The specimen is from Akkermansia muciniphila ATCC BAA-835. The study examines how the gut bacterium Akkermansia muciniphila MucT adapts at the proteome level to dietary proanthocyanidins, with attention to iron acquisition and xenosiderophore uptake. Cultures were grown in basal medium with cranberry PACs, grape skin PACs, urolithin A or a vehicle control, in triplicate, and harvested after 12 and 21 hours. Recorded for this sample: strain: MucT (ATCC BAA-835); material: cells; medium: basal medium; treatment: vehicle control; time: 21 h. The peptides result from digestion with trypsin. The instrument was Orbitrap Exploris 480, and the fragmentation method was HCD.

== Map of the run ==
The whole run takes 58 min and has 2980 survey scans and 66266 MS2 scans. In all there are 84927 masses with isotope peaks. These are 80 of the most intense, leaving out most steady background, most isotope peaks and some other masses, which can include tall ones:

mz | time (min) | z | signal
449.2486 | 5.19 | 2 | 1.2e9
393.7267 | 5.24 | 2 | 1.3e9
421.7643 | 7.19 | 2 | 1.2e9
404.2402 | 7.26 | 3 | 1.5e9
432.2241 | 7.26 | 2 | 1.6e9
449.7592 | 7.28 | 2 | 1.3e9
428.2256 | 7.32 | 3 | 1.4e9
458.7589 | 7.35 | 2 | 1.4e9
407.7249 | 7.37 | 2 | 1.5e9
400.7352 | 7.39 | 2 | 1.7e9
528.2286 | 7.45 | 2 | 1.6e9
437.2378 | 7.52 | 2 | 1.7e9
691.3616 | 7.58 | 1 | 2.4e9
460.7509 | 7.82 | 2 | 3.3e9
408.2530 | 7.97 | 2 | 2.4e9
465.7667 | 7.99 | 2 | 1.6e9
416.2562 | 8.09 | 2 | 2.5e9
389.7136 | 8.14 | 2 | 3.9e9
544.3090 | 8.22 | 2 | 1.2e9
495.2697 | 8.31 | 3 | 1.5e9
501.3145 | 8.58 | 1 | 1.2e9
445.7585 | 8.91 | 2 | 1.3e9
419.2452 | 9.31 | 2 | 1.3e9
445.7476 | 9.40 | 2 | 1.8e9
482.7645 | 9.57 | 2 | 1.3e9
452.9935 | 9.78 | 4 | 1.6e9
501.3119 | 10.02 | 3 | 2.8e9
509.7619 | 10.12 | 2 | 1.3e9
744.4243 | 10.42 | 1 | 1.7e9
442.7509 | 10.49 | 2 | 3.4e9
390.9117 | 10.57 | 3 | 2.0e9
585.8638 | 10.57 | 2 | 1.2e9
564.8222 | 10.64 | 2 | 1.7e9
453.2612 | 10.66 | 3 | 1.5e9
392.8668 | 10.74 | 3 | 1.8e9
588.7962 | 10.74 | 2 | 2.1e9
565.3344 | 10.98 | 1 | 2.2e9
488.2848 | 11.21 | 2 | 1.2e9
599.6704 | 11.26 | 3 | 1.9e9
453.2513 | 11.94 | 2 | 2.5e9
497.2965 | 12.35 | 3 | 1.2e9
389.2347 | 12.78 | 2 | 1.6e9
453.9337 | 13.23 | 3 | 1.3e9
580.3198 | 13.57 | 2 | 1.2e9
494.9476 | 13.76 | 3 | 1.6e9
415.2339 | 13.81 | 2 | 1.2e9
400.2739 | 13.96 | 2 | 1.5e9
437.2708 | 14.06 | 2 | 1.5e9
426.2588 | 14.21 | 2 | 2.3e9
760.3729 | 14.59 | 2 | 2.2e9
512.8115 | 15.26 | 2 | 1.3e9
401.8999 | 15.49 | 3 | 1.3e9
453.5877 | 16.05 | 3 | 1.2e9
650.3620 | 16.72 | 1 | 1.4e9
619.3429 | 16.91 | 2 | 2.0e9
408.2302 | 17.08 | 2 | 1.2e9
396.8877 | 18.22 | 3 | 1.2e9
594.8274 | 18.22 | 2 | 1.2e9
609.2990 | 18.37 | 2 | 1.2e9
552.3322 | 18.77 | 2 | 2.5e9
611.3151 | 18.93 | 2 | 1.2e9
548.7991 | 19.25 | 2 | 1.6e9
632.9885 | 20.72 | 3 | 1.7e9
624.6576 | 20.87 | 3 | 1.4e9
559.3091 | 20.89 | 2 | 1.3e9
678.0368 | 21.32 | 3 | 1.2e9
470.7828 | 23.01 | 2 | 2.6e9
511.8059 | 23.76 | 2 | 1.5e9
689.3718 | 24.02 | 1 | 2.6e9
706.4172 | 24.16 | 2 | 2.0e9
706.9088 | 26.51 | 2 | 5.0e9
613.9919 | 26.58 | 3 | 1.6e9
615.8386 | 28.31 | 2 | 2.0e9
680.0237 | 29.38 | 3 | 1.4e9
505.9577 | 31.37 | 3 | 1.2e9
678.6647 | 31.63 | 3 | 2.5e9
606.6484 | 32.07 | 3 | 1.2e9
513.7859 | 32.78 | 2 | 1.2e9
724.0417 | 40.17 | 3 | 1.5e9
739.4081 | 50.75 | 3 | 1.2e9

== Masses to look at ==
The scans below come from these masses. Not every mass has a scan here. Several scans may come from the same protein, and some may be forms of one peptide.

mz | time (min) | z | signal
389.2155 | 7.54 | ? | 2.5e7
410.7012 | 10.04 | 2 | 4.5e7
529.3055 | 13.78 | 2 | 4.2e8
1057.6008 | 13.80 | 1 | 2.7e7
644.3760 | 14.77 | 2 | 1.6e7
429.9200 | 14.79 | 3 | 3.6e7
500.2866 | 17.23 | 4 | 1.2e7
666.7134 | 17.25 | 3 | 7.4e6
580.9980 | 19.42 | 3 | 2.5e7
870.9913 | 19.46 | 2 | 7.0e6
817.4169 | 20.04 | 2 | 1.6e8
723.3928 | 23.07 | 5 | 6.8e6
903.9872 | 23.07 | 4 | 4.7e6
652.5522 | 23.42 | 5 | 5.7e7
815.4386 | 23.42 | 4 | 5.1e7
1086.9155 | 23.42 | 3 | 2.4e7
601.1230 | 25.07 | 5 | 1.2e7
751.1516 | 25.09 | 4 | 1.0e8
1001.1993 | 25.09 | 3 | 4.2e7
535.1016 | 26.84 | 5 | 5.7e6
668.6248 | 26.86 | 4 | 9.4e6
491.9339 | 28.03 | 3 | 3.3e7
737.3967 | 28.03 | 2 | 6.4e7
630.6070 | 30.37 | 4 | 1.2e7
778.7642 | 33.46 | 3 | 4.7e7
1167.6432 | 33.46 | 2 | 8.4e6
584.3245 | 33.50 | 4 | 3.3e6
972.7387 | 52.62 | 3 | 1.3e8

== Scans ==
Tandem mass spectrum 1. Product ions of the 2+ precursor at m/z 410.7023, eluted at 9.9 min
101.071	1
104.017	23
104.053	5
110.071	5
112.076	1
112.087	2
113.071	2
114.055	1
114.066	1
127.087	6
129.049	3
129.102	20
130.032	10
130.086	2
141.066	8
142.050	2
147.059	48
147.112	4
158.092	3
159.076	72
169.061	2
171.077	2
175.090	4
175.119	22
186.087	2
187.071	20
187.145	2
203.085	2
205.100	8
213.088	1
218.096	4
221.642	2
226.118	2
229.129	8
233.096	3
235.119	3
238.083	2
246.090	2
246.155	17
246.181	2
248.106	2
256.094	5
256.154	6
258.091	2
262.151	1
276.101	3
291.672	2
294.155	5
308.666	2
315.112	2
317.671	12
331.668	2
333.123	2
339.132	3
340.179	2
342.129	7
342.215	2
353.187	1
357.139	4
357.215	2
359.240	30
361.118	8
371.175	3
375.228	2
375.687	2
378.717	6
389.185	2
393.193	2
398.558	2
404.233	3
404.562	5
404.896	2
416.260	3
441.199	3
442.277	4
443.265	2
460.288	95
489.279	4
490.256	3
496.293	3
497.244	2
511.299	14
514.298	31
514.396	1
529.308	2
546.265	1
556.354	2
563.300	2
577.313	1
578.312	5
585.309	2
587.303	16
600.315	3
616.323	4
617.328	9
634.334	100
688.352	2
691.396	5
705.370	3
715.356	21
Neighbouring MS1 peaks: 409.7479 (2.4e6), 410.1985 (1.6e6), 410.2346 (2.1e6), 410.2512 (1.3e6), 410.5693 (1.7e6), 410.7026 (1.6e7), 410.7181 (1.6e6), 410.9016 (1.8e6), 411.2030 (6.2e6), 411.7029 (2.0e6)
Ion assignments:
175.12 → y1
246.16 → y2
359.24 → y3
460.29 → y4
634.33 → y5
317.67 → y5 2+
705.37 → y6
353.19 → y6 2+
187.07 → b2
361.12 → b3
158.09 → y1-NH3
229.13 → y2-NH3
342.22 → y3-NH3
442.28 → y4-H2O
443.27 → y4-NH3
221.64 → y4-H2O 2+
616.32 → y5-H2O
308.67 → y5-H2O 2+
169.06 → b2-H2O
159.08 → a2
333.12 → a3
218.10 → int(AC[Propionamide]-CO)
246.09 → int(AC[Propionamide])
248.11 → int(C[Propionamide]T-CO)
258.09 → int(C[Propionamide]T-H2O)
276.10 → int(C[Propionamide]T)
371.18 → int(C[Propionamide]TI-H2O)
389.19 → int(C[Propionamide]TI)
112.09 → imm. R-NH3
Candidate peptides:
#1 DAC[Propionamide]TIAR - strong, 90%
Source protein: DNA-directed RNA polymerase subunit beta' (rpoC, B2UQY1)

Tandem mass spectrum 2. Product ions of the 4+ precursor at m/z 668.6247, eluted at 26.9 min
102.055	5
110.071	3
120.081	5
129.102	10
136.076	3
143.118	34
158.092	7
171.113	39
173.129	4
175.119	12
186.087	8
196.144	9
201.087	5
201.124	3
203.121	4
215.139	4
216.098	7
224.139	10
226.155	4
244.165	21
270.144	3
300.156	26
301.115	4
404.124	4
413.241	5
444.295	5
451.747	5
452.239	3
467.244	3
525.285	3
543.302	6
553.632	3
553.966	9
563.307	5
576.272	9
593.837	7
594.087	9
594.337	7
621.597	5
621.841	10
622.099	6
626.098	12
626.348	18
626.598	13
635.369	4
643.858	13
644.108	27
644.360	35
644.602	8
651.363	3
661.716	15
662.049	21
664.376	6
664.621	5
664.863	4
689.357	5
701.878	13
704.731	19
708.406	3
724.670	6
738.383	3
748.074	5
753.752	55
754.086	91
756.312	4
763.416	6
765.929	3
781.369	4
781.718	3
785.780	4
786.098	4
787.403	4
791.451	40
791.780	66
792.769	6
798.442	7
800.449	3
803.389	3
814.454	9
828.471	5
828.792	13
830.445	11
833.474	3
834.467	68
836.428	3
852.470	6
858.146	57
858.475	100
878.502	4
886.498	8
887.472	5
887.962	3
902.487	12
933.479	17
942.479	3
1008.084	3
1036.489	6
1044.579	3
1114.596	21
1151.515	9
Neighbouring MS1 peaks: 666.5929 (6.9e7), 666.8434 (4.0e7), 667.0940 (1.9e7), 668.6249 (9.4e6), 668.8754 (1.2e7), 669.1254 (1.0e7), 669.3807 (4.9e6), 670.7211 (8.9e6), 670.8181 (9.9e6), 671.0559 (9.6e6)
Ion assignments:
175.12 → y1
444.30 → y4
644.36 → y12 2+
701.88 → y13 2+
765.93 → y14 2+
814.45 → y15 2+
543.30 → y15 3+
878.50 → y16 2+
661.72 → y18 3+
704.73 → y19 3+
753.75 → y20 3+
791.45 → y21 3+
593.84 → y21 4+
834.47 → y22 3+
626.10 → y22 4+
858.15 → y23 3+
643.86 → y23 4+
171.11 → b2
300.16 → b3
413.24 → b4
689.36 → b6
1044.58 → b9
635.37 → b11 2+
830.45 → b15 2+
553.97 → b15 3+
1114.60 → b20 2+
158.09 → y1-NH3
143.12 → a2
664.38 → parent-NH3 4+
201.09 → int(AE)
215.14 → int(TI)
226.16 → int(KP)
102.06 → imm. E
120.08 → imm. F
594.09 → y21 4+ isotope
594.34 → y21 4+ 2nd isotope
626.35 → y22 4+ isotope
626.60 → y22 4+ 2nd isotope
644.11 → y23 4+ isotope
662.05 → y18 3+ isotope
664.62 → parent-NH3 4+ isotope
754.09 → y20 3+ isotope
791.78 → y21 3+ isotope
858.48 → y23 3+ isotope
Candidate peptides:
#1 VAELFEARKPKDACTIARVEGIVR - very strong, 99%
Source protein: DNA-directed RNA polymerase subunit beta' (rpoC, B2UQY1)

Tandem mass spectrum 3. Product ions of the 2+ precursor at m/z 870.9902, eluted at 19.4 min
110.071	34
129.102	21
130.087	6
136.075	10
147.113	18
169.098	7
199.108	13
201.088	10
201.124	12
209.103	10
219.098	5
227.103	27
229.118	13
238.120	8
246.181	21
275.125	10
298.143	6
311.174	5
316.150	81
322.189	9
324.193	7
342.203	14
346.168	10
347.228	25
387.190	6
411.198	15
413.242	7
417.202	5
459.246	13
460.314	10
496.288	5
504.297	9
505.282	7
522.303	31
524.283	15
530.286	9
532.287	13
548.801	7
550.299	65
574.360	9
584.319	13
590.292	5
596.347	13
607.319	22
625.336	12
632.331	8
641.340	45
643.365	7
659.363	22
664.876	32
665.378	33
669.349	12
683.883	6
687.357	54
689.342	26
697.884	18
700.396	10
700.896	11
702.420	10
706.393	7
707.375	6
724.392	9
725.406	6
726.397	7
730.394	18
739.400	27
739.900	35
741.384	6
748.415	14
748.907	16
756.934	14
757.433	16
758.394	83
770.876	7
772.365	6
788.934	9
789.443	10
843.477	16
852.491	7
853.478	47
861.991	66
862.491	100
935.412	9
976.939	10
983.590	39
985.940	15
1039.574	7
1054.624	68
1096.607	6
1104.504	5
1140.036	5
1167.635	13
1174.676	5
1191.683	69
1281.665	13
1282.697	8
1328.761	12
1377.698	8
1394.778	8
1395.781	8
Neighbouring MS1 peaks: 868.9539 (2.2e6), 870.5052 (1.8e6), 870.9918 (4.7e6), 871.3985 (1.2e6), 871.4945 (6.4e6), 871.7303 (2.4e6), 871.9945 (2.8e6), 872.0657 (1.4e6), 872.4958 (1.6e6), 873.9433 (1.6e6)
Ion assignments:
147.11 → y1
246.18 → y2
347.23 → y3
460.31 → y4
574.36 → y5
702.42 → y7
983.59 → y10
1054.62 → y11
1191.68 → y12
596.35 → y12 2+
1328.76 → y13
664.88 → y13 2+
700.40 → y14 2+
756.93 → y15 2+
229.12 → b2
342.20 → b3
413.24 → b4
550.30 → b5
687.36 → b6
758.39 → b7
1039.57 → b10
1096.61 → b11
548.80 → b11 2+
1167.64 → b12
584.32 → b12 2+
1281.67 → b13
641.34 → b13 2+
1394.78 → b14
697.88 → b14 2+
748.42 → b15 2+
129.10 → y1-H2O
130.09 → y1-NH3
852.49 → y9-H2O
1174.68 → y12-NH3
324.19 → b3-H2O
532.29 → b5-H2O
669.35 → b6-H2O
853.48 → b8-H2O
632.33 → b13-H2O 2+
739.40 → b15-H2O 2+
739.90 → b15-NH3 2+
788.93 → b16-H2O 2+
201.12 → a2
522.30 → a5
659.36 → a6
861.99 → parent-H2O 2+
862.49 → parent-NH3 2+
169.10 → int(PA)
209.10 → int(AH)
275.13 → int(HH)
322.19 → int(LAH)
411.20 → int(PAGAN)
417.20 → int(AHHA)
459.25 → int(LAHH)
524.28 → int(PAGANL)
110.07 → imm. H
665.38 → y13 2+ isotope
700.90 → y14 2+ isotope
757.43 → y15 2+ isotope
1395.78 → b14 isotope
Candidate peptides:
#1 EVLAHHAIPAGANLTVK - very strong, 99%
Source protein: DNA-directed RNA polymerase subunit beta' (rpoC, B2UQY1)

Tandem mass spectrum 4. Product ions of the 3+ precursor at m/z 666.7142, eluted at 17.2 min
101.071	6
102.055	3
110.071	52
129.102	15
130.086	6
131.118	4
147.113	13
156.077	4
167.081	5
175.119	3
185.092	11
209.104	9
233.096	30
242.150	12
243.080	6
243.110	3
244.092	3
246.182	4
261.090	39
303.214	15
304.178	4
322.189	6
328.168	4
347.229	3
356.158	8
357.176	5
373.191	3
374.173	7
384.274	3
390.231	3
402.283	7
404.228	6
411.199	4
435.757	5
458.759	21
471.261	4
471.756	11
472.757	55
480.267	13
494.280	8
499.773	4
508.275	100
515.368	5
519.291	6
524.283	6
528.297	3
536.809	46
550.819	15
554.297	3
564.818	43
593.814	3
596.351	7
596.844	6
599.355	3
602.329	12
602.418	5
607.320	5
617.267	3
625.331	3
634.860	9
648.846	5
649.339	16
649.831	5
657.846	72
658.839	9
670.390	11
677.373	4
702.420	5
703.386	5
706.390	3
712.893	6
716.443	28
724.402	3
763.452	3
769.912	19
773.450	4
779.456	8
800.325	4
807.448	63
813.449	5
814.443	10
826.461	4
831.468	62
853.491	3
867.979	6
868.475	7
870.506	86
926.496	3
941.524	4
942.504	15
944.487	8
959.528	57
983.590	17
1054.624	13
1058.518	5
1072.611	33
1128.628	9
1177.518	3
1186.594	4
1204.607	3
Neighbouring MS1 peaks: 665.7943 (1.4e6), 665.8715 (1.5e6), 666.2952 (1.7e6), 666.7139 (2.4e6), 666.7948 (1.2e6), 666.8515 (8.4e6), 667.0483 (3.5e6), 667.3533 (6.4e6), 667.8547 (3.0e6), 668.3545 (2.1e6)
Compared with scan 3, the neutral mass is about 257.15 Da heavier. Recurring here: scan 3's y1, y2, y3, y7, y10, y11 and y12 2+. Moved by the same mass, divided by the ion's charge: scan 3's b3 to 599.36 (b5 here), b4 to 670.39 (b6 here), b5 to 807.45 (b7 here), b11 2+ to 677.37 (b13 2+ here), b12 2+ to 712.89 (b14 2+ here).
Ion assignments:
147.11 → y1
246.18 → y2
347.23 → y3
702.42 → y7
773.45 → y8
870.51 → y9
435.76 → y9 2+
983.59 → y10
1054.62 → y11
596.35 → y12 2+
599.36 → b5
670.39 → b6
807.45 → b7
404.23 → b7 2+
472.76 → b8 2+
508.28 → b9 2+
1128.63 → b10
564.82 → b10 2+
677.37 → b13 2+
712.89 → b14 2+
769.91 → b15 2+
826.46 → b16 2+
129.10 → y1-H2O
130.09 → y1-NH3
867.98 → b17-H2O 2+
868.48 → b17-NH3 2+
779.46 → a7
209.10 → int(AH)
243.11 → int(GAN)
322.19 → int(LAH)
411.20 → int(PAGAN)
524.28 → int(PAGANL)
102.06 → imm. E
110.07 → imm. H
Candidate peptides:
#1 TREVLAHHAIPAGANLTVK - very strong, 99%
Source protein: DNA-directed RNA polymerase subunit beta' (rpoC, B2UQY1)
Another precursor seems to contribute: EMLQDNSLVRK, 2+, precursor 666.85. Ions: b2 261.09, y2 303.21, b3 374.17, y3 402.28, y4 515.37, y6 716.44, y7 831.47, y8 959.53, y9 1072.61, b10 1186.59

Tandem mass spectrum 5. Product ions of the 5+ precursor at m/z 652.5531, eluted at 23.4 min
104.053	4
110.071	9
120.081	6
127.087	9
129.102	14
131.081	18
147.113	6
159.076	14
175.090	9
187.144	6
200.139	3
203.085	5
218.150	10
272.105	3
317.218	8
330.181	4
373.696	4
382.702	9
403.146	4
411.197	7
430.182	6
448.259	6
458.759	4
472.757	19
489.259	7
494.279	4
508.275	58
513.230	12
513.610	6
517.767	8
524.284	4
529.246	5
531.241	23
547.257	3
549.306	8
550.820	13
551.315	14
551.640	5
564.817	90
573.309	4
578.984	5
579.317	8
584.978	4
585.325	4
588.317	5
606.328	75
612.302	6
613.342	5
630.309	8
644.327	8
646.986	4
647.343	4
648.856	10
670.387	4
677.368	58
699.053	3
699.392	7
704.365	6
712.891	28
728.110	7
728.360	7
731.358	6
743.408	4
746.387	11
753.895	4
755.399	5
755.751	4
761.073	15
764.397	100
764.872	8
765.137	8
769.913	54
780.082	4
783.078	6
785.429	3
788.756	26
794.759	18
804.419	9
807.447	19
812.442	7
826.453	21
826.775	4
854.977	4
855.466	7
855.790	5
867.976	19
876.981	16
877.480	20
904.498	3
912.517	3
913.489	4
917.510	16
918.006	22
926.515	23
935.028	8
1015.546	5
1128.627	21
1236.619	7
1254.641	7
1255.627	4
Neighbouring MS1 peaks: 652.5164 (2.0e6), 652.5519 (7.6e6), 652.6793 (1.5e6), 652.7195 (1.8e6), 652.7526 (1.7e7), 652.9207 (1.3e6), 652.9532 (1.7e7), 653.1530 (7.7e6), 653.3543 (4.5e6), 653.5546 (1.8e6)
Relative to scan 4, the neutral mass is about 1260.61 Da heavier. Recurring here: that scan's b8 2+, b9 2+, b10, b10 2+, b14 2+, b15 2+, b16 2+ and y1.
Ion assignments:
147.11 → y1
218.15 → y2
317.22 → y3
448.26 → y4
549.31 → y5
606.33 → y6
677.37 → y7
764.40 → y8
382.70 → y8 2+
877.48 → y9
704.37 → y14 2+
753.90 → y15 2+
804.42 → y16 2+
670.39 → b6
807.45 → b7
472.76 → b8 2+
1015.55 → b9
508.28 → b9 2+
1128.63 → b10
564.82 → b10 2+
613.34 → b11 2+
648.86 → b12 2+
712.89 → b14 2+
769.91 → b15 2+
513.61 → b15 3+
826.45 → b16 2+
876.98 → b17 2+
926.52 → b18 2+
699.05 → b20 3+
761.07 → b22 3+
794.76 → b23 3+
129.10 → y1-H2O
200.14 → y2-H2O
588.32 → y6-H2O
330.18 → y7-H2O 2+
746.39 → y8-H2O
373.70 → y8-H2O 2+
867.98 → b17-H2O 2+
917.51 → b18-H2O 2+
918.01 → b18-NH3 2+
131.08 → int(SA-CO)
159.08 → int(SA)
403.15 → int(DGET)
411.20 → int(PAGAN)
524.28 → int(PAGANL)
104.05 → imm. M
110.07 → imm. H
699.39 → b20 3+ isotope
Candidate peptides:
#1 TREVLAHHAIPAGANLTVKDGETISAGTMVAK - very strong, 99%
Source protein: DNA-directed RNA polymerase subunit beta' (rpoC, B2UQY1)

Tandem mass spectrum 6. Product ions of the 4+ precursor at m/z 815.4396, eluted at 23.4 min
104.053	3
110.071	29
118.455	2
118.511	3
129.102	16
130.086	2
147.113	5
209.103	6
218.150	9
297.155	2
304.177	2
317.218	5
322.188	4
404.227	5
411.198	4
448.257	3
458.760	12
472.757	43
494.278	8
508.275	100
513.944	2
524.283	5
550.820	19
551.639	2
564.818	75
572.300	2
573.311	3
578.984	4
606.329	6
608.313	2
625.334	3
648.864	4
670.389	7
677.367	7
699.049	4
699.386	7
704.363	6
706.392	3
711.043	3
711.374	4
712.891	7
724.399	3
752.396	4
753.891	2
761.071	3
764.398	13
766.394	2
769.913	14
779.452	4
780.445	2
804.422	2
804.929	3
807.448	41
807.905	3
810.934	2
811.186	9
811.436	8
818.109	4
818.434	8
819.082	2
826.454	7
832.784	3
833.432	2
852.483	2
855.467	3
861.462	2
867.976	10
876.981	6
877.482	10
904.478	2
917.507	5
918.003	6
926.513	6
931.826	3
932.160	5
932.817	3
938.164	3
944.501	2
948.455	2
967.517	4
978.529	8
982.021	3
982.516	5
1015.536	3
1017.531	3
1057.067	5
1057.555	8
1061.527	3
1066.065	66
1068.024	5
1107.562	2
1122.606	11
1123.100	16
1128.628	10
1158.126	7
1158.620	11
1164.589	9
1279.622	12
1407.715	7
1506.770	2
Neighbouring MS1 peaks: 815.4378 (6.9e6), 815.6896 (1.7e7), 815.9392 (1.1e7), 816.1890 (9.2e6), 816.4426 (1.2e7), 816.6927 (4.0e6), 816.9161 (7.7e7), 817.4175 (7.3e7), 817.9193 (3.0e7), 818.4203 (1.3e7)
Same neutral mass as scan 5, in a different charge state and at about the same time. Shared peaks include that scan's y4, y6, y7, y8, y9, y14 2+, y15 2+ and y16 2+.
Ion assignments:
147.11 → y1
218.15 → y2
317.22 → y3
448.26 → y4
606.33 → y6
677.37 → y7
764.40 → y8
877.48 → y9
978.53 → y10
1107.56 → y11
1164.59 → y12
1279.62 → y13
1407.72 → y14
704.36 → y14 2+
1506.77 → y15
753.89 → y15 2+
804.42 → y16 2+
982.02 → y20 2+
1017.53 → y21 2+
1066.07 → y22 2+
711.04 → y22 3+
1122.61 → y23 2+
1158.13 → y24 2+
818.11 → y25 3+
670.39 → b6
807.45 → b7
404.23 → b7 2+
944.50 → b8
472.76 → b8 2+
1015.54 → b9
508.28 → b9 2+
1128.63 → b10
564.82 → b10 2+
648.86 → b12 2+
712.89 → b14 2+
769.91 → b15 2+
826.45 → b16 2+
876.98 → b17 2+
926.51 → b18 2+
699.05 → b20 3+
761.07 → b22 3+
861.46 → b25 3+
129.10 → y1-H2O
130.09 → y1-NH3
1057.56 → y22-NH3 2+
867.98 → b17-H2O 2+
917.51 → b18-H2O 2+
918.00 → b18-NH3 2+
779.45 → a7
810.93 → parent-H2O 4+
811.19 → parent-NH3 4+
209.10 → int(AH)
297.16 → int(PAGA)
322.19 → int(LAH)
411.20 → int(PAGAN)
524.28 → int(PAGANL)
104.05 → imm. M
110.07 → imm. H
699.39 → b20 3+ isotope
711.37 → y22 3+ isotope
804.93 → y16 2+ isotope
811.44 → parent-NH3 4+ isotope
982.52 → y20 2+ isotope
1123.10 → y23 2+ isotope
1158.62 → y24 2+ isotope
Candidate peptides:
#1 TREVLAHHAIPAGANLTVKDGETISAGTMVAK - very strong, 99%
Source protein: DNA-directed RNA polymerase subunit beta' (rpoC, B2UQY1)

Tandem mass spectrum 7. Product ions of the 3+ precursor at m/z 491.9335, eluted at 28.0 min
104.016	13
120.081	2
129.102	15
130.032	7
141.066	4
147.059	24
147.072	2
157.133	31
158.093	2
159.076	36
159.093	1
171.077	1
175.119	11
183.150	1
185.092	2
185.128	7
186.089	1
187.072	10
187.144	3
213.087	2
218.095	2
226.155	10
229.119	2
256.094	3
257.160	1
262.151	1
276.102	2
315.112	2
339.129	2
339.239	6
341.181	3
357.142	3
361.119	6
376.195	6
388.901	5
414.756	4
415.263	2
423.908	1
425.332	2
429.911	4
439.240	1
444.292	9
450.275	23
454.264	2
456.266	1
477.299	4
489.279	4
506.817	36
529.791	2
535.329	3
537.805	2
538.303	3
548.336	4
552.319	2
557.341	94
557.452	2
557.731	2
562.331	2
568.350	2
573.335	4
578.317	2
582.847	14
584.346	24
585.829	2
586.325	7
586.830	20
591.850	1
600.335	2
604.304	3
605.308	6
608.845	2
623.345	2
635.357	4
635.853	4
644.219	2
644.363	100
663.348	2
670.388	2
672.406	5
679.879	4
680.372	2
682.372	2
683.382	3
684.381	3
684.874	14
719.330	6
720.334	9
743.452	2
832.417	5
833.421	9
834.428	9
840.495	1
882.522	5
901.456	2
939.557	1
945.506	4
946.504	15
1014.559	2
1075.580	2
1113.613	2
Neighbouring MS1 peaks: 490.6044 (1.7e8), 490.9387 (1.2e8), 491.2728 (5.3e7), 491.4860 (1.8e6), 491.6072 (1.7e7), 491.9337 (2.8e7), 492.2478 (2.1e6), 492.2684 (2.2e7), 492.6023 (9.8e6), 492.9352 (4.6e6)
Compared with scan 1, the neutral mass is about 653.39 Da heavier. The peaks in common include that scan's b2, b3 and y1. Shifted by that mass, divided by the ion's charge: scan 1's y5 2+ to 644.36 (y11 2+ here), y6 2+ to 679.88 (y12 2+ here).
Ion assignments:
175.12 → y1
444.29 → y4
573.34 → y5
672.41 → y6
414.76 → y7 2+
450.28 → y8 2+
506.82 → y9 2+
557.34 → y10 2+
644.36 → y11 2+
429.91 → y11 3+
679.88 → y12 2+
187.07 → b2
361.12 → b3
901.46 → b8
158.09 → y1-NH3
257.16 → y2-NH3
882.52 → y8-NH3
548.34 → y10-H2O 2+
635.36 → y11-H2O 2+
635.85 → y11-NH3 2+
159.08 → a2
157.13 → int(IA-CO)
185.13 → int(IA)
229.12 → int(VE)
276.10 → int(C[Propionamide]T)
Candidate peptides:
#1 DAC[Propionamide]TIARVEGIVR - strong, 90%
Source protein: DNA-directed RNA polymerase subunit beta' (rpoC, B2UQY1)

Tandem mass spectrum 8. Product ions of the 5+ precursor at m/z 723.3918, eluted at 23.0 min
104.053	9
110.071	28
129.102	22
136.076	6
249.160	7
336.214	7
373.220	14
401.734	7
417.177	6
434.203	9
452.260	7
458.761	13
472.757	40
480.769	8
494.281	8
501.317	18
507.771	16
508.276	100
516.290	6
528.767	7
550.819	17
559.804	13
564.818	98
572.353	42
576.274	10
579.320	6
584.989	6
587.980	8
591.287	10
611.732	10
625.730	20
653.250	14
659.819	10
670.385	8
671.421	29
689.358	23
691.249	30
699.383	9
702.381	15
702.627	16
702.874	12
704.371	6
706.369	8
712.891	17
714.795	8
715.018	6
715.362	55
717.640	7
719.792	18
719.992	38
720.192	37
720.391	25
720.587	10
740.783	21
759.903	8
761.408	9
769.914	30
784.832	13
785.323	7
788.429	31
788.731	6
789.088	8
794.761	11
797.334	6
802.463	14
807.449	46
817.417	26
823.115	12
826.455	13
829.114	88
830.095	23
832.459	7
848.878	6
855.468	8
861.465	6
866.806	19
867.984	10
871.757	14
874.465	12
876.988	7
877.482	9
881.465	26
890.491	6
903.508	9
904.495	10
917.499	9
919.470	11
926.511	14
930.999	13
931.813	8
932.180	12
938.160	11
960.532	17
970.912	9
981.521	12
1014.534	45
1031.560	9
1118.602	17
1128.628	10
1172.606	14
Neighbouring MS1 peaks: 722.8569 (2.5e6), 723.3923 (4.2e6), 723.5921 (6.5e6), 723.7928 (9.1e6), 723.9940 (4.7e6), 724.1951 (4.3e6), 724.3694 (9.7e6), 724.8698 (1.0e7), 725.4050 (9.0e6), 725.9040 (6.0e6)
Compared with scan 6, this peptide measures about 354.19 Da heavier. The peaks in common include scan 6's b10, b10 2+, b14 2+, b15 2+, b16 2+, b17 2+, b18 2+ and b25 3+. Shifted by that mass: scan 6's y1 to 501.32 (y4 here), y2 to 572.35 (y5 here), y3 to 671.42 (y6 here), y4 to 802.46 (y7 here), y6 to 960.53 (y9 here).
Ion assignments:
373.22 → y3
501.32 → y4
572.35 → y5
671.42 → y6
336.21 → y6 2+
802.46 → y7
401.73 → y7 2+
903.51 → y8
452.26 → y8 2+
960.53 → y9
480.77 → y9 2+
1031.56 → y10
516.29 → y10 2+
1118.60 → y11
559.80 → y11 2+
759.90 → y15 2+
817.42 → y16 2+
881.47 → y17 2+
587.98 → y17 3+
931.00 → y18 2+
981.52 → y19 2+
829.11 → y25 3+
866.81 → y26 3+
890.49 → y27 3+
670.39 → b6
807.45 → b7
472.76 → b8 2+
508.28 → b9 2+
1128.63 → b10
564.82 → b10 2+
712.89 → b14 2+
769.91 → b15 2+
826.46 → b16 2+
876.99 → b17 2+
584.99 → b17 3+
926.51 → b18 2+
794.76 → b23 3+
832.46 → b24 3+
861.47 → b25 3+
1014.53 → b30 3+
507.77 → y10-NH3 2+
761.41 → b15-NH3 2+
867.98 → b17-H2O 2+
917.50 → b18-H2O 2+
719.79 → parent-H2O 5+
719.99 → parent-NH3 5+
104.05 → imm. M
110.07 → imm. H
720.19 → parent-NH3 5+ isotope
720.39 → parent-NH3 5+ 2nd isotope
720.59 → parent-NH3 5+ 3rd isotope
Candidate peptides:
#1 TREVLAHHAIPAGANLTVKDGETISAGTMVAKTPR - very strong, 99%
Source protein: DNA-directed RNA polymerase subunit beta' (rpoC, B2UQY1)
Another precursor seems to contribute: QFGTPVNISGQGSR, 2+, precursor 724.37. Ions: b4 434.20, y6 591.29, y7 704.37, y12 1172.61

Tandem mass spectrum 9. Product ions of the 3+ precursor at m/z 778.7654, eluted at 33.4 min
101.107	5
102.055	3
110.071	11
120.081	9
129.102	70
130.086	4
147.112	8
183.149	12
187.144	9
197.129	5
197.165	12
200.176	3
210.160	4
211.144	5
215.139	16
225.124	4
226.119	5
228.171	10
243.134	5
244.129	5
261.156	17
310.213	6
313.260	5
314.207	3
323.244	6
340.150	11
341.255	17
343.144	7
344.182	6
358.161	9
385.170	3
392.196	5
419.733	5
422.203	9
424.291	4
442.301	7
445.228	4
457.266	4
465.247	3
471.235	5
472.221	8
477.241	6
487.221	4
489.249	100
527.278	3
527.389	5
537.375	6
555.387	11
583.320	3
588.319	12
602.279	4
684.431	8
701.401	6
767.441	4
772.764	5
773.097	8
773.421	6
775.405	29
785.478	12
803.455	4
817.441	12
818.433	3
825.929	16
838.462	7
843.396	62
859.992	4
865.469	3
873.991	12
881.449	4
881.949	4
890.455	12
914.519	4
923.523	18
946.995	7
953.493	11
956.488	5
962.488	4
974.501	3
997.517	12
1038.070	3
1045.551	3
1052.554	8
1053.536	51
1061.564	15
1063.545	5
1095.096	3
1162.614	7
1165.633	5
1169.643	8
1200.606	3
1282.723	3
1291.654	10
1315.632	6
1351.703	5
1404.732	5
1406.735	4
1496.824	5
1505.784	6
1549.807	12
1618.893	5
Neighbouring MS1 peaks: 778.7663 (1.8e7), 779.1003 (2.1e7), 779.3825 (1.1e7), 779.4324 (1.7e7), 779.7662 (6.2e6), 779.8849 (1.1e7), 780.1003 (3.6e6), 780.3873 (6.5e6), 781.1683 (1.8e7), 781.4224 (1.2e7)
Ion assignments:
147.11 → y1
261.16 → y2
392.20 → y3
489.25 → y4
588.32 → y5
701.40 → y6
838.46 → y7
419.73 → y7 2+
953.49 → y8
1052.55 → y9
1165.63 → y10
583.32 → y10 2+
1351.70 → y12
1549.81 → y14
775.41 → y14 2+
825.93 → y15 2+
890.46 → y16 2+
947.00 → y17 2+
997.52 → y18 2+
228.17 → b2
341.26 → b3
442.30 → b4
555.39 → b5
684.43 → b6
785.48 → b7
1169.64 → b11
1282.72 → b12
1496.82 → b14
817.44 → b15 2+
873.99 → b16 2+
923.52 → b17 2+
129.10 → y1-H2O
130.09 → y1-NH3
244.13 → y2-NH3
472.22 → y4-NH3
881.45 → y16-H2O 2+
881.95 → y16-NH3 2+
1045.55 → y19-NH3 2+
210.16 → b2-H2O
211.14 → b2-NH3
323.24 → b3-H2O
424.29 → b4-H2O
537.38 → b5-H2O
865.47 → b16-NH3 2+
914.52 → b17-H2O 2+
101.11 → a1
200.18 → a2
313.26 → a3
527.39 → a5
772.76 → parent-H2O 3+
773.10 → parent-NH3 3+
187.14 → int(IT-CO)
197.13 → int(VP)
215.14 → int(IT)
310.21 → int(LVP)
314.21 → int(VIT)
343.14 → int(PMN)
344.18 → int(TIE)
385.17 → int(PTGE)
445.23 → int(TIET)
457.27 → int(ITIE)
465.25 → int(LVDH)
102.06 → imm. E
110.07 → imm. H
Candidate peptides:
#1 KVITIETPTGELVDHLVPMNK - very strong, 99%
Source protein: DNA-directed RNA polymerase subunit beta' (rpoC, B2UQY1)
Another precursor seems to contribute: EIDFPIPGNDDAVR, 2+, precursor 779.38. Ions: b2 243.13, b3 358.16, b5 602.28, y8 843.40, y10 1053.54, y11 1200.61, y12 1315.63

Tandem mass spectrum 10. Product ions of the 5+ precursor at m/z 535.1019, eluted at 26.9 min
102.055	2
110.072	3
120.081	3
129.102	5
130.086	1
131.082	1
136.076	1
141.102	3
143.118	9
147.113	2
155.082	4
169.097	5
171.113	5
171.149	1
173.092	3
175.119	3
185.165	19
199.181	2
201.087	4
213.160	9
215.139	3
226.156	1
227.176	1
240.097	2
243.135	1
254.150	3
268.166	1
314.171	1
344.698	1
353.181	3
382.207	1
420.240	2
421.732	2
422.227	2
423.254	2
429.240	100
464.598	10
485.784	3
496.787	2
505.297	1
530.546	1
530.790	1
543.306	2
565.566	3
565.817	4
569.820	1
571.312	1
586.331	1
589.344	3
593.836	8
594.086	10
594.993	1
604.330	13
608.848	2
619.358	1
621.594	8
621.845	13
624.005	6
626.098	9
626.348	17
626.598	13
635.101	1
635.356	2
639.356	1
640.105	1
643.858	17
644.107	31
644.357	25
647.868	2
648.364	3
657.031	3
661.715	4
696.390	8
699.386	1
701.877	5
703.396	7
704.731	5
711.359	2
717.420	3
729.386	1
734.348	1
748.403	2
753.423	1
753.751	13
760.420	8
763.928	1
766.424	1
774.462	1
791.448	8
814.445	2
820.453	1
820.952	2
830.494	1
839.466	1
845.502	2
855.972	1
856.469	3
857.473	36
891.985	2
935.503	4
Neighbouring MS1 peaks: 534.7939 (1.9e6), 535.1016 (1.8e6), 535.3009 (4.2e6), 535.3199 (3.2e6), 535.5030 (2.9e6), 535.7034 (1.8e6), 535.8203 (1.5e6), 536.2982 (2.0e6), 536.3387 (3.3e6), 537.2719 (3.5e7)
The same neutral mass as scan 2, in a different charge state and at about the same time. Shared peaks include that scan's y12 2+, y13 2+, y15 2+, y15 3+, y18 3+, y19 3+, y20 3+ and y21 3+.
Ion assignments:
175.12 → y1
608.85 → y11 2+
644.36 → y12 2+
701.88 → y13 2+
814.45 → y15 2+
543.31 → y15 3+
661.72 → y18 3+
704.73 → y19 3+
753.75 → y20 3+
791.45 → y21 3+
171.11 → b2
635.36 → y12-H2O 2+
143.12 → a2
102.06 → imm. E
120.08 → imm. F
Candidate peptides:
#1 VAELFEARKPKDACTIARVEGIVR - strong, 90%
Source protein: DNA-directed RNA polymerase subunit beta' (rpoC, B2UQY1)

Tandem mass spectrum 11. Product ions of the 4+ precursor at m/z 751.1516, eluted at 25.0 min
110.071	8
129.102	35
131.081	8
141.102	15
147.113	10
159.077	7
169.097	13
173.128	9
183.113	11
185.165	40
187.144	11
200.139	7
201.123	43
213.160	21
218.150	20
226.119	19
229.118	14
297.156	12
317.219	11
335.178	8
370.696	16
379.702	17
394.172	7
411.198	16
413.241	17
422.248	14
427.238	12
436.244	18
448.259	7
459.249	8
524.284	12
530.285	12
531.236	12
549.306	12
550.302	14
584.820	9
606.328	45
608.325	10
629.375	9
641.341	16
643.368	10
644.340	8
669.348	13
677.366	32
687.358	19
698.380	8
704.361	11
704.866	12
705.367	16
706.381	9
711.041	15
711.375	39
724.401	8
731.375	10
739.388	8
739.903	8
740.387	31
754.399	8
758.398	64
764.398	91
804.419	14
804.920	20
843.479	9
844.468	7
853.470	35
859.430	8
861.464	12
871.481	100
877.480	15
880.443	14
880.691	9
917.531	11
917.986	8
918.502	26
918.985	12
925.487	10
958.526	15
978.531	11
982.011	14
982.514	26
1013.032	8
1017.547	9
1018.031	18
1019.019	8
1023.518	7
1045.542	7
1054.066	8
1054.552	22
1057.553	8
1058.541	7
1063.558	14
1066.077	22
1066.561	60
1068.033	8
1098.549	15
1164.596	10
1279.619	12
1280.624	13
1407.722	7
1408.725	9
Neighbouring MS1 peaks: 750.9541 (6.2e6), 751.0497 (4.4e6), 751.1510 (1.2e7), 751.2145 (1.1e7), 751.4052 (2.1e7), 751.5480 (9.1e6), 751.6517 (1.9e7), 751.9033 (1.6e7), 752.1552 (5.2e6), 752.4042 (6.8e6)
Against scan 5, the neutral mass is about 257.15 Da lighter. The peaks in common include that scan's y4, y5, y6, y7, y8, y9, y14 2+ and y16 2+. Shifted by that mass, divided by the ion's charge: that scan's b6 to 413.24 (b4 here), b7 to 550.30 (b5 here), b9 to 758.40 (b7 here), b9 2+ to 379.70 (b7 2+ here), b10 to 871.48 (b8 here).
Ion assignments:
147.11 → y1
218.15 → y2
317.22 → y3
448.26 → y4
549.31 → y5
606.33 → y6
677.37 → y7
764.40 → y8
877.48 → y9
978.53 → y10
1164.60 → y12
1279.62 → y13
1407.72 → y14
704.36 → y14 2+
804.42 → y16 2+
917.99 → y18 2+
982.01 → y20 2+
711.04 → y22 3+
229.12 → b2
413.24 → b4
550.30 → b5
687.36 → b6
758.40 → b7
379.70 → b7 2+
871.48 → b8
436.24 → b8 2+
641.34 → b13 2+
129.10 → y1-H2O
200.14 → y2-H2O
1057.55 → y22-NH3 2+
669.35 → b6-H2O
335.18 → b6-H2O 2+
740.39 → b7-H2O
370.70 → b7-H2O 2+
853.47 → b8-H2O
427.24 → b8-H2O 2+
1054.55 → b21-NH3 2+
201.12 → a2
843.48 → a8
131.08 → int(SA-CO)
141.10 → int(PA-CO)
159.08 → int(SA)
169.10 → int(PA)
185.17 → int(VL-CO)
213.16 → int(VL)
226.12 → int(PAG)
297.16 → int(PAGA)
411.20 → int(PAGAN)
459.25 → int(LAHH)
524.28 → int(PAGANL)
110.07 → imm. H
704.87 → y14 2+ isotope
705.37 → y14 2+ 2nd isotope
804.92 → y16 2+ isotope
982.51 → y20 2+ isotope
1280.62 → y13 isotope
1408.73 → y14 isotope
Candidate peptides:
#1 EVLAHHAIPAGANLTVKDGETISAGTMVAK - very strong, 99%
Source protein: DNA-directed RNA polymerase subunit beta' (rpoC, B2UQY1)

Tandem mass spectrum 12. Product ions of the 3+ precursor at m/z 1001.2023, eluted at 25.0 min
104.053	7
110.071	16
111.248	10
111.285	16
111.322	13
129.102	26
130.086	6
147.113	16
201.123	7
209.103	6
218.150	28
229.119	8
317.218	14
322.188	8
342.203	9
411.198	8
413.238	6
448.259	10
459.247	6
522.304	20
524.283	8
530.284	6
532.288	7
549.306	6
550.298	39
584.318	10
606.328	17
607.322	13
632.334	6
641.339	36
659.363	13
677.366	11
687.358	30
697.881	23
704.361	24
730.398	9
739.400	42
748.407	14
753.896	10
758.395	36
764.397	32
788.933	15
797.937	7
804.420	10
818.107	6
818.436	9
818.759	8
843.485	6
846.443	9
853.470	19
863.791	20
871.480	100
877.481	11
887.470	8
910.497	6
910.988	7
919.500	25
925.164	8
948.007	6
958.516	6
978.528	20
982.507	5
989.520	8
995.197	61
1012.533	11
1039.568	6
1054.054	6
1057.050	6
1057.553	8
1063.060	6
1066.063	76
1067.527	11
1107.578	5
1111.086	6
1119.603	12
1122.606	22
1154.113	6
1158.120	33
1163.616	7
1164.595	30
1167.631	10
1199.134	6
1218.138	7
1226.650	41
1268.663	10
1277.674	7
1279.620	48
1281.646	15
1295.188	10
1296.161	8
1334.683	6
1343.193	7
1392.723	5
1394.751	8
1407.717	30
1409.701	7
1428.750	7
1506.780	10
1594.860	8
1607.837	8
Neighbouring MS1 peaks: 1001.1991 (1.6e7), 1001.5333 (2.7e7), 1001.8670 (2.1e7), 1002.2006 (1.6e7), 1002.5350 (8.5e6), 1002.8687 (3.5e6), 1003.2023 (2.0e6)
Same neutral mass as scan 11, in a different charge state and at about the same time. Recurring here: that scan's y8, y9, y10, y12, y13, y14, y14 2+ and y16 2+.
Ion assignments:
147.11 → y1
218.15 → y2
317.22 → y3
448.26 → y4
549.31 → y5
606.33 → y6
677.37 → y7
764.40 → y8
877.48 → y9
978.53 → y10
1107.58 → y11
1164.60 → y12
1279.62 → y13
1407.72 → y14
704.36 → y14 2+
1506.78 → y15
753.90 → y15 2+
1607.84 → y16
804.42 → y16 2+
1066.06 → y22 2+
1122.61 → y23 2+
1158.12 → y24 2+
1226.65 → y25 2+
1295.19 → y26 2+
887.47 → y27 3+
925.16 → y28 3+
229.12 → b2
342.20 → b3
413.24 → b4
550.30 → b5
687.36 → b6
758.40 → b7
871.48 → b8
1039.57 → b10
1167.63 → b12
584.32 → b12 2+
641.34 → b13 2+
1394.75 → b14
697.88 → b14 2+
748.41 → b15 2+
1594.86 → b16
797.94 → b16 2+
919.50 → b18 2+
948.01 → b19 2+
1012.53 → b20 2+
1063.06 → b21 2+
1119.60 → b22 2+
1277.67 → b26 2+
1343.19 → b27 2+
1392.72 → b28 2+
129.10 → y1-H2O
130.09 → y1-NH3
1057.05 → y22-H2O 2+
1057.55 → y22-NH3 2+
532.29 → b5-H2O
853.47 → b8-H2O
632.33 → b13-H2O 2+
739.40 → b15-H2O 2+
788.93 → b16-H2O 2+
910.50 → b18-H2O 2+
910.99 → b18-NH3 2+
1054.05 → b21-H2O 2+
1111.09 → b22-NH3 2+
1154.11 → b23-H2O 2+
1218.14 → b25-H2O 2+
1268.66 → b26-H2O 2+
1334.68 → b27-NH3 2+
201.12 → a2
522.30 → a5
659.36 → a6
730.40 → a7
843.49 → a8
995.20 → parent-H2O 3+
209.10 → int(AH)
322.19 → int(LAH)
411.20 → int(PAGAN)
459.25 → int(LAHH)
524.28 → int(PAGANL)
104.05 → imm. M
110.07 → imm. H
Candidate peptides:
#1 EVLAHHAIPAGANLTVKDGETISAGTMVAK - very strong, 99%
Source protein: DNA-directed RNA polymerase subunit beta' (rpoC, B2UQY1)

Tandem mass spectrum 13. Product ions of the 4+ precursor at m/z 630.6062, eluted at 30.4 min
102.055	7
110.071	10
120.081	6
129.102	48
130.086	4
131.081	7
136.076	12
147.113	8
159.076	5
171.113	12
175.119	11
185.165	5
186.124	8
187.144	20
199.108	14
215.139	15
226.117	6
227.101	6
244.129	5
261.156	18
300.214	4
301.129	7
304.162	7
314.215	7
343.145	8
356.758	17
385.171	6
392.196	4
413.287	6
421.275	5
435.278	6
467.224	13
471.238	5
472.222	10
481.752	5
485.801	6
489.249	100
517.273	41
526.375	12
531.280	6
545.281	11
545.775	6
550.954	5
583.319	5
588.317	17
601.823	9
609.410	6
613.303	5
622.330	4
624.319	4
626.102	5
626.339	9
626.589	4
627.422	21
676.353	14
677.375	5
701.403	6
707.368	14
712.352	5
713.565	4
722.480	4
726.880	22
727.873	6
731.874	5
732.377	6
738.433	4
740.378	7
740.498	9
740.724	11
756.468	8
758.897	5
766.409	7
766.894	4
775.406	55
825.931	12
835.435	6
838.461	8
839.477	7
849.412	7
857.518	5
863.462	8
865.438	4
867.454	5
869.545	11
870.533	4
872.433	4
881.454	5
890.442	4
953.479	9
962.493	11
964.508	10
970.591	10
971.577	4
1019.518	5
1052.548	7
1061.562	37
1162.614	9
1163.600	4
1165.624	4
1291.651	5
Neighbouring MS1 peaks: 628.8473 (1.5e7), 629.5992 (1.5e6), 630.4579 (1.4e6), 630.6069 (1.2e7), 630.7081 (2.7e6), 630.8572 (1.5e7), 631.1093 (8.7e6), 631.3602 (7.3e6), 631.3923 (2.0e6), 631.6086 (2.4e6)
Compared with scan 9, the neutral mass is about 185.12 Da heavier. Shared peaks include scan 9's y7, y8, y9, y10, y10 2+, y14 2+, y15 2+ and y16 2+. Moved by the same mass: scan 9's b2 to 413.29 (b4 here), b3 to 526.38 (b5 here), b4 to 627.42 (b6 here), b5 to 740.50 (b7 here), b6 to 869.55 (b8 here).
Ion assignments:
147.11 → y1
261.16 → y2
131.08 → y2 2+
392.20 → y3
489.25 → y4
588.32 → y5
701.40 → y6
838.46 → y7
953.48 → y8
1052.55 → y9
1165.62 → y10
583.32 → y10 2+
676.35 → y12 2+
726.88 → y13 2+
775.41 → y14 2+
517.27 → y14 3+
825.93 → y15 2+
550.95 → y15 3+
890.44 → y16 2+
186.12 → b2
314.22 → b3
413.29 → b4
526.38 → b5
627.42 → b6
740.50 → b7
869.55 → b8
435.28 → b8 2+
970.59 → b9
485.80 → b9 2+
129.10 → y1-H2O
130.09 → y1-NH3
244.13 → y2-NH3
471.24 → y4-H2O
472.22 → y4-NH3
766.41 → y14-H2O 2+
766.89 → y14-NH3 2+
881.45 → y16-H2O 2+
609.41 → b6-H2O
722.48 → b7-H2O
626.10 → parent-H2O 4+
626.34 → parent-NH3 4+
159.08 → int(TG)
171.11 → int(TP-CO)
187.14 → int(IT-CO)
199.11 → int(TP)
215.14 → int(IT)
343.15 → int(PMN)
385.17 → int(PTGE)
102.06 → imm. E
110.07 → imm. H
626.59 → parent-NH3 4+ isotope
Candidate peptides:
#1 GKKVITIETPTGELVDHLVPMNK - very strong, 99%
Source protein: DNA-directed RNA polymerase subunit beta' (rpoC, B2UQY1)

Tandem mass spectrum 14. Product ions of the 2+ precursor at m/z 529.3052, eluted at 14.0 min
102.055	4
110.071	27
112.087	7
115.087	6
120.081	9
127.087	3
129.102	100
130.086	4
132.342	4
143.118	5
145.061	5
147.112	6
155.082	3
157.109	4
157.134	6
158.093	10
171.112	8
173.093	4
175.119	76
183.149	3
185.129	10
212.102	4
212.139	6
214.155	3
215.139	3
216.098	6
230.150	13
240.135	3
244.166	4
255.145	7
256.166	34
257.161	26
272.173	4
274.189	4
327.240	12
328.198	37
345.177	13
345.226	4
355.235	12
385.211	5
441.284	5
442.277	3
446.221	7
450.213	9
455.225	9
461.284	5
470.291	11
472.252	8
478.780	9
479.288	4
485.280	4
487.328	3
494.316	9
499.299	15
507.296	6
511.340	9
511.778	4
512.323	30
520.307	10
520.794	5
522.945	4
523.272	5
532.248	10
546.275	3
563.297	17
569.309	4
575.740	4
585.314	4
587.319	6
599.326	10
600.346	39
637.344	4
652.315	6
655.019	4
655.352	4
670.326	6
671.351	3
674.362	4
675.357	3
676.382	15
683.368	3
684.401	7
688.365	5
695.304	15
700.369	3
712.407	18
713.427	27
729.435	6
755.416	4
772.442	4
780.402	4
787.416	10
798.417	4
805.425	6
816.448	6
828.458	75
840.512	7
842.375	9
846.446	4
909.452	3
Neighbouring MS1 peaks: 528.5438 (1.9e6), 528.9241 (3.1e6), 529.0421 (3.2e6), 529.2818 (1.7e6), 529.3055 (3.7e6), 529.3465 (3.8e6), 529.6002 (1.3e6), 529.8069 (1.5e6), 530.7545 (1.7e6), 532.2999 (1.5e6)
Ion assignments:
175.12 → y1
272.17 → y2
442.28 → y4
499.30 → y5
600.35 → y6
713.43 → y7
828.46 → y8
478.78 → y9 2+
230.15 → b2
345.18 → b3
157.11 → y1-H2O
158.09 → y1-NH3
255.15 → y2-NH3
212.14 → b2-H2O
385.21 → b8-NH3 2+
520.79 → parent-NH3 2+
216.10 → int(TGG)
112.09 → imm. R-NH3
Candidate peptides:
#1 TKDITGGLPR - very strong, 99%
Source protein: DNA-directed RNA polymerase subunit beta' (rpoC, B2UQY1)

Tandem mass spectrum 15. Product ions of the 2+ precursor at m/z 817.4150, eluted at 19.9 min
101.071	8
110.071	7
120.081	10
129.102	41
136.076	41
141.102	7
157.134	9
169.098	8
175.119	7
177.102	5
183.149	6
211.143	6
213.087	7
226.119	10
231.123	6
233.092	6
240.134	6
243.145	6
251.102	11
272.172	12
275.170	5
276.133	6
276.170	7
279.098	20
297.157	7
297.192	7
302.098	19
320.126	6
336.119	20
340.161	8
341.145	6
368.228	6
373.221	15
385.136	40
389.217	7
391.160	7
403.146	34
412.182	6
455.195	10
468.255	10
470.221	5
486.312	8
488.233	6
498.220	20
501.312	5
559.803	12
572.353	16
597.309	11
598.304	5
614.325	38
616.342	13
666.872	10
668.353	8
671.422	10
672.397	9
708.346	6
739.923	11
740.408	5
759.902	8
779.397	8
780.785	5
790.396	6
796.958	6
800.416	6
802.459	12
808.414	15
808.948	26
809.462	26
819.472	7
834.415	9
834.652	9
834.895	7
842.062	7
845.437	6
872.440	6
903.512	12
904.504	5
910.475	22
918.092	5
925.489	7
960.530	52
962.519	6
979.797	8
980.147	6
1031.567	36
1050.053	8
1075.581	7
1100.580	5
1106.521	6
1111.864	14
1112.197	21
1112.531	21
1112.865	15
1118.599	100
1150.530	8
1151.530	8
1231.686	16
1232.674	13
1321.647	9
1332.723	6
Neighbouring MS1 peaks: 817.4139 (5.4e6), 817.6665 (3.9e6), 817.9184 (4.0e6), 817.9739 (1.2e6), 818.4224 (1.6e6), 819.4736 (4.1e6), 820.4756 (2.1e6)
Relative to scan 8, this peptide measures about 1979.11 Da lighter. The peaks in common include scan 8's y6, y7, y8, y9, y10, y11, y11 2+ and y15 2+.
Ion assignments:
175.12 → y1
272.17 → y2
373.22 → y3
501.31 → y4
572.35 → y5
671.42 → y6
802.46 → y7
903.51 → y8
960.53 → y9
1031.57 → y10
1118.60 → y11
559.80 → y11 2+
1231.69 → y12
616.34 → y12 2+
1332.72 → y13
666.87 → y13 2+
759.90 → y15 2+
302.10 → b3
403.15 → b4
1100.58 → y11-H2O
385.14 → b4-H2O
498.22 → b5-H2O
808.41 → parent-H2O 2+
Candidate peptides:
#1 DGETISAGTMVAKTPR - very strong, 99%
Source protein: DNA-directed RNA polymerase subunit beta' (rpoC, B2UQY1)
Another precursor seems to contribute: YDGFAVSYKHPAAVAPAKAPDQAPAQPQNKQ, 4+, precursor 817.17. Ions: y2 275.17, b2 279.10, b3 336.12, y3 389.22, y5 614.33, y8 910.48, y12 1321.65

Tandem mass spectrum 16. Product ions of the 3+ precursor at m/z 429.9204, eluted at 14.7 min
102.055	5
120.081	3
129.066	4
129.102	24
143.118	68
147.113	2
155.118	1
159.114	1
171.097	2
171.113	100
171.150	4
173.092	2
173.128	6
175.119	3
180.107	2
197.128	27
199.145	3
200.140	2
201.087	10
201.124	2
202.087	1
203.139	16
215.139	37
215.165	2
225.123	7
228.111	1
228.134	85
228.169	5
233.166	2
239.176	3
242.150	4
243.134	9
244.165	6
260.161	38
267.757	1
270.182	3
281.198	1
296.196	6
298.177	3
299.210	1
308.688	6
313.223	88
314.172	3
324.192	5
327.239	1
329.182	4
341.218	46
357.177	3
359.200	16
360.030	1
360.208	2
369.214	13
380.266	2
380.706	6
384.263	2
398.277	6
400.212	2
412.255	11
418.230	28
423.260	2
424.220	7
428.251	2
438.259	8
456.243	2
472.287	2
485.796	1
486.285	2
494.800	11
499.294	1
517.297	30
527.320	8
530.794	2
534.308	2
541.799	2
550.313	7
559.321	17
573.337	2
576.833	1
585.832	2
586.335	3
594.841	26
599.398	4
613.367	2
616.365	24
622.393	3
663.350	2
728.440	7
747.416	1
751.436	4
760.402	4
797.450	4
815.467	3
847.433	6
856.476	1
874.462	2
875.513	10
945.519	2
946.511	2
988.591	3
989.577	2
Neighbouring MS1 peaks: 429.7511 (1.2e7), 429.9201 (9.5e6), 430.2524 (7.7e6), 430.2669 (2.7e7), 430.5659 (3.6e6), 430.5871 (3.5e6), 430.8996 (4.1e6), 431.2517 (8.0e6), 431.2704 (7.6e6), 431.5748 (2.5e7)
Ion assignments:
147.11 → y1
244.17 → y2
599.40 → y5
728.44 → y6
875.51 → y7
438.26 → y7 2+
988.59 → y8
494.80 → y8 2+
559.32 → y9 2+
594.84 → y10 2+
171.11 → b2
129.10 → y1-H2O
485.80 → y8-H2O 2+
486.29 → y8-NH3 2+
550.31 → y9-H2O 2+
585.83 → y10-H2O 2+
143.12 → a2
314.17 → int(AEL)
102.06 → imm. E
120.08 → imm. F
Candidate peptides:
#1 VAELFEARKPK - very strong, 99%
Source protein: DNA-directed RNA polymerase subunit beta' (rpoC, B2UQY1)
Another precursor seems to contribute: EITVSPEQMKK, 3+, precursor 430.57. Ions: b2 243.13, y4 534.31, y5 663.35, y6 760.40, y7 847.43

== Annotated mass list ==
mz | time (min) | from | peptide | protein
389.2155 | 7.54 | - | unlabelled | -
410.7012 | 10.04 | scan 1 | DAC[Propionamide]TIAR | rpoC
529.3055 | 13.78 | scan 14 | TKDITGGLPR | rpoC
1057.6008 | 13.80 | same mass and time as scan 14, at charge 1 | TKDITGGLPR | rpoC
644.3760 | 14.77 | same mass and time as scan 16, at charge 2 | VAELFEARKPK | rpoC
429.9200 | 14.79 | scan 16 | VAELFEARKPK | rpoC
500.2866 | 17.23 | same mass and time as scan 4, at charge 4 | TREVLAHHAIPAGANLTVK | rpoC
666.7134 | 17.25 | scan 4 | TREVLAHHAIPAGANLTVK | rpoC
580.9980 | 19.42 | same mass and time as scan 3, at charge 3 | EVLAHHAIPAGANLTVK | rpoC
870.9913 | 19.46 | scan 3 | EVLAHHAIPAGANLTVK | rpoC
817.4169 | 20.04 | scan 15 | DGETISAGTMVAKTPR | rpoC
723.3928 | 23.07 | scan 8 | TREVLAHHAIPAGANLTVKDGETISAGTMVAKTPR | rpoC
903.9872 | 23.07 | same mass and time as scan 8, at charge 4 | TREVLAHHAIPAGANLTVKDGETISAGTMVAKTPR | rpoC
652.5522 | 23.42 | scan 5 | TREVLAHHAIPAGANLTVKDGETISAGTMVAK | rpoC
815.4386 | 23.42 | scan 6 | TREVLAHHAIPAGANLTVKDGETISAGTMVAK | rpoC
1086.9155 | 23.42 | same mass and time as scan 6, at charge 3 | TREVLAHHAIPAGANLTVKDGETISAGTMVAK | rpoC
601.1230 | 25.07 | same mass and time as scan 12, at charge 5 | EVLAHHAIPAGANLTVKDGETISAGTMVAK | rpoC
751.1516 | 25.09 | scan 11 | EVLAHHAIPAGANLTVKDGETISAGTMVAK | rpoC
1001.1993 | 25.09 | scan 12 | EVLAHHAIPAGANLTVKDGETISAGTMVAK | rpoC
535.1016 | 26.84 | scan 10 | VAELFEARKPKDACTIARVEGIVR | rpoC
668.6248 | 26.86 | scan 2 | VAELFEARKPKDACTIARVEGIVR | rpoC
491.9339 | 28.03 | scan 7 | DAC[Propionamide]TIARVEGIVR | rpoC
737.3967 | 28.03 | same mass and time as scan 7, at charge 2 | DAC[Propionamide]TIARVEGIVR | rpoC
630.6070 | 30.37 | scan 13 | GKKVITIETPTGELVDHLVPMNK | rpoC
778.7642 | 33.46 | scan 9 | KVITIETPTGELVDHLVPMNK | rpoC
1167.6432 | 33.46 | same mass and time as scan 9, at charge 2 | KVITIETPTGELVDHLVPMNK | rpoC
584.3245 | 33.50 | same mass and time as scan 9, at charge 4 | KVITIETPTGELVDHLVPMNK | rpoC
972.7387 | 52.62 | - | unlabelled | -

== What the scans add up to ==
- Scans 1, 2, 3, 4, 5, 6, 7, 8, 9, 10, 11, 12, 13, 14, 15 and 16: 13 peptides of DNA-directed RNA polymerase subunit beta' (rpoC, B2UQY1). These scans cover residues 1082-1116, 1121-1154 and 1163-1185 of its 1398 residues.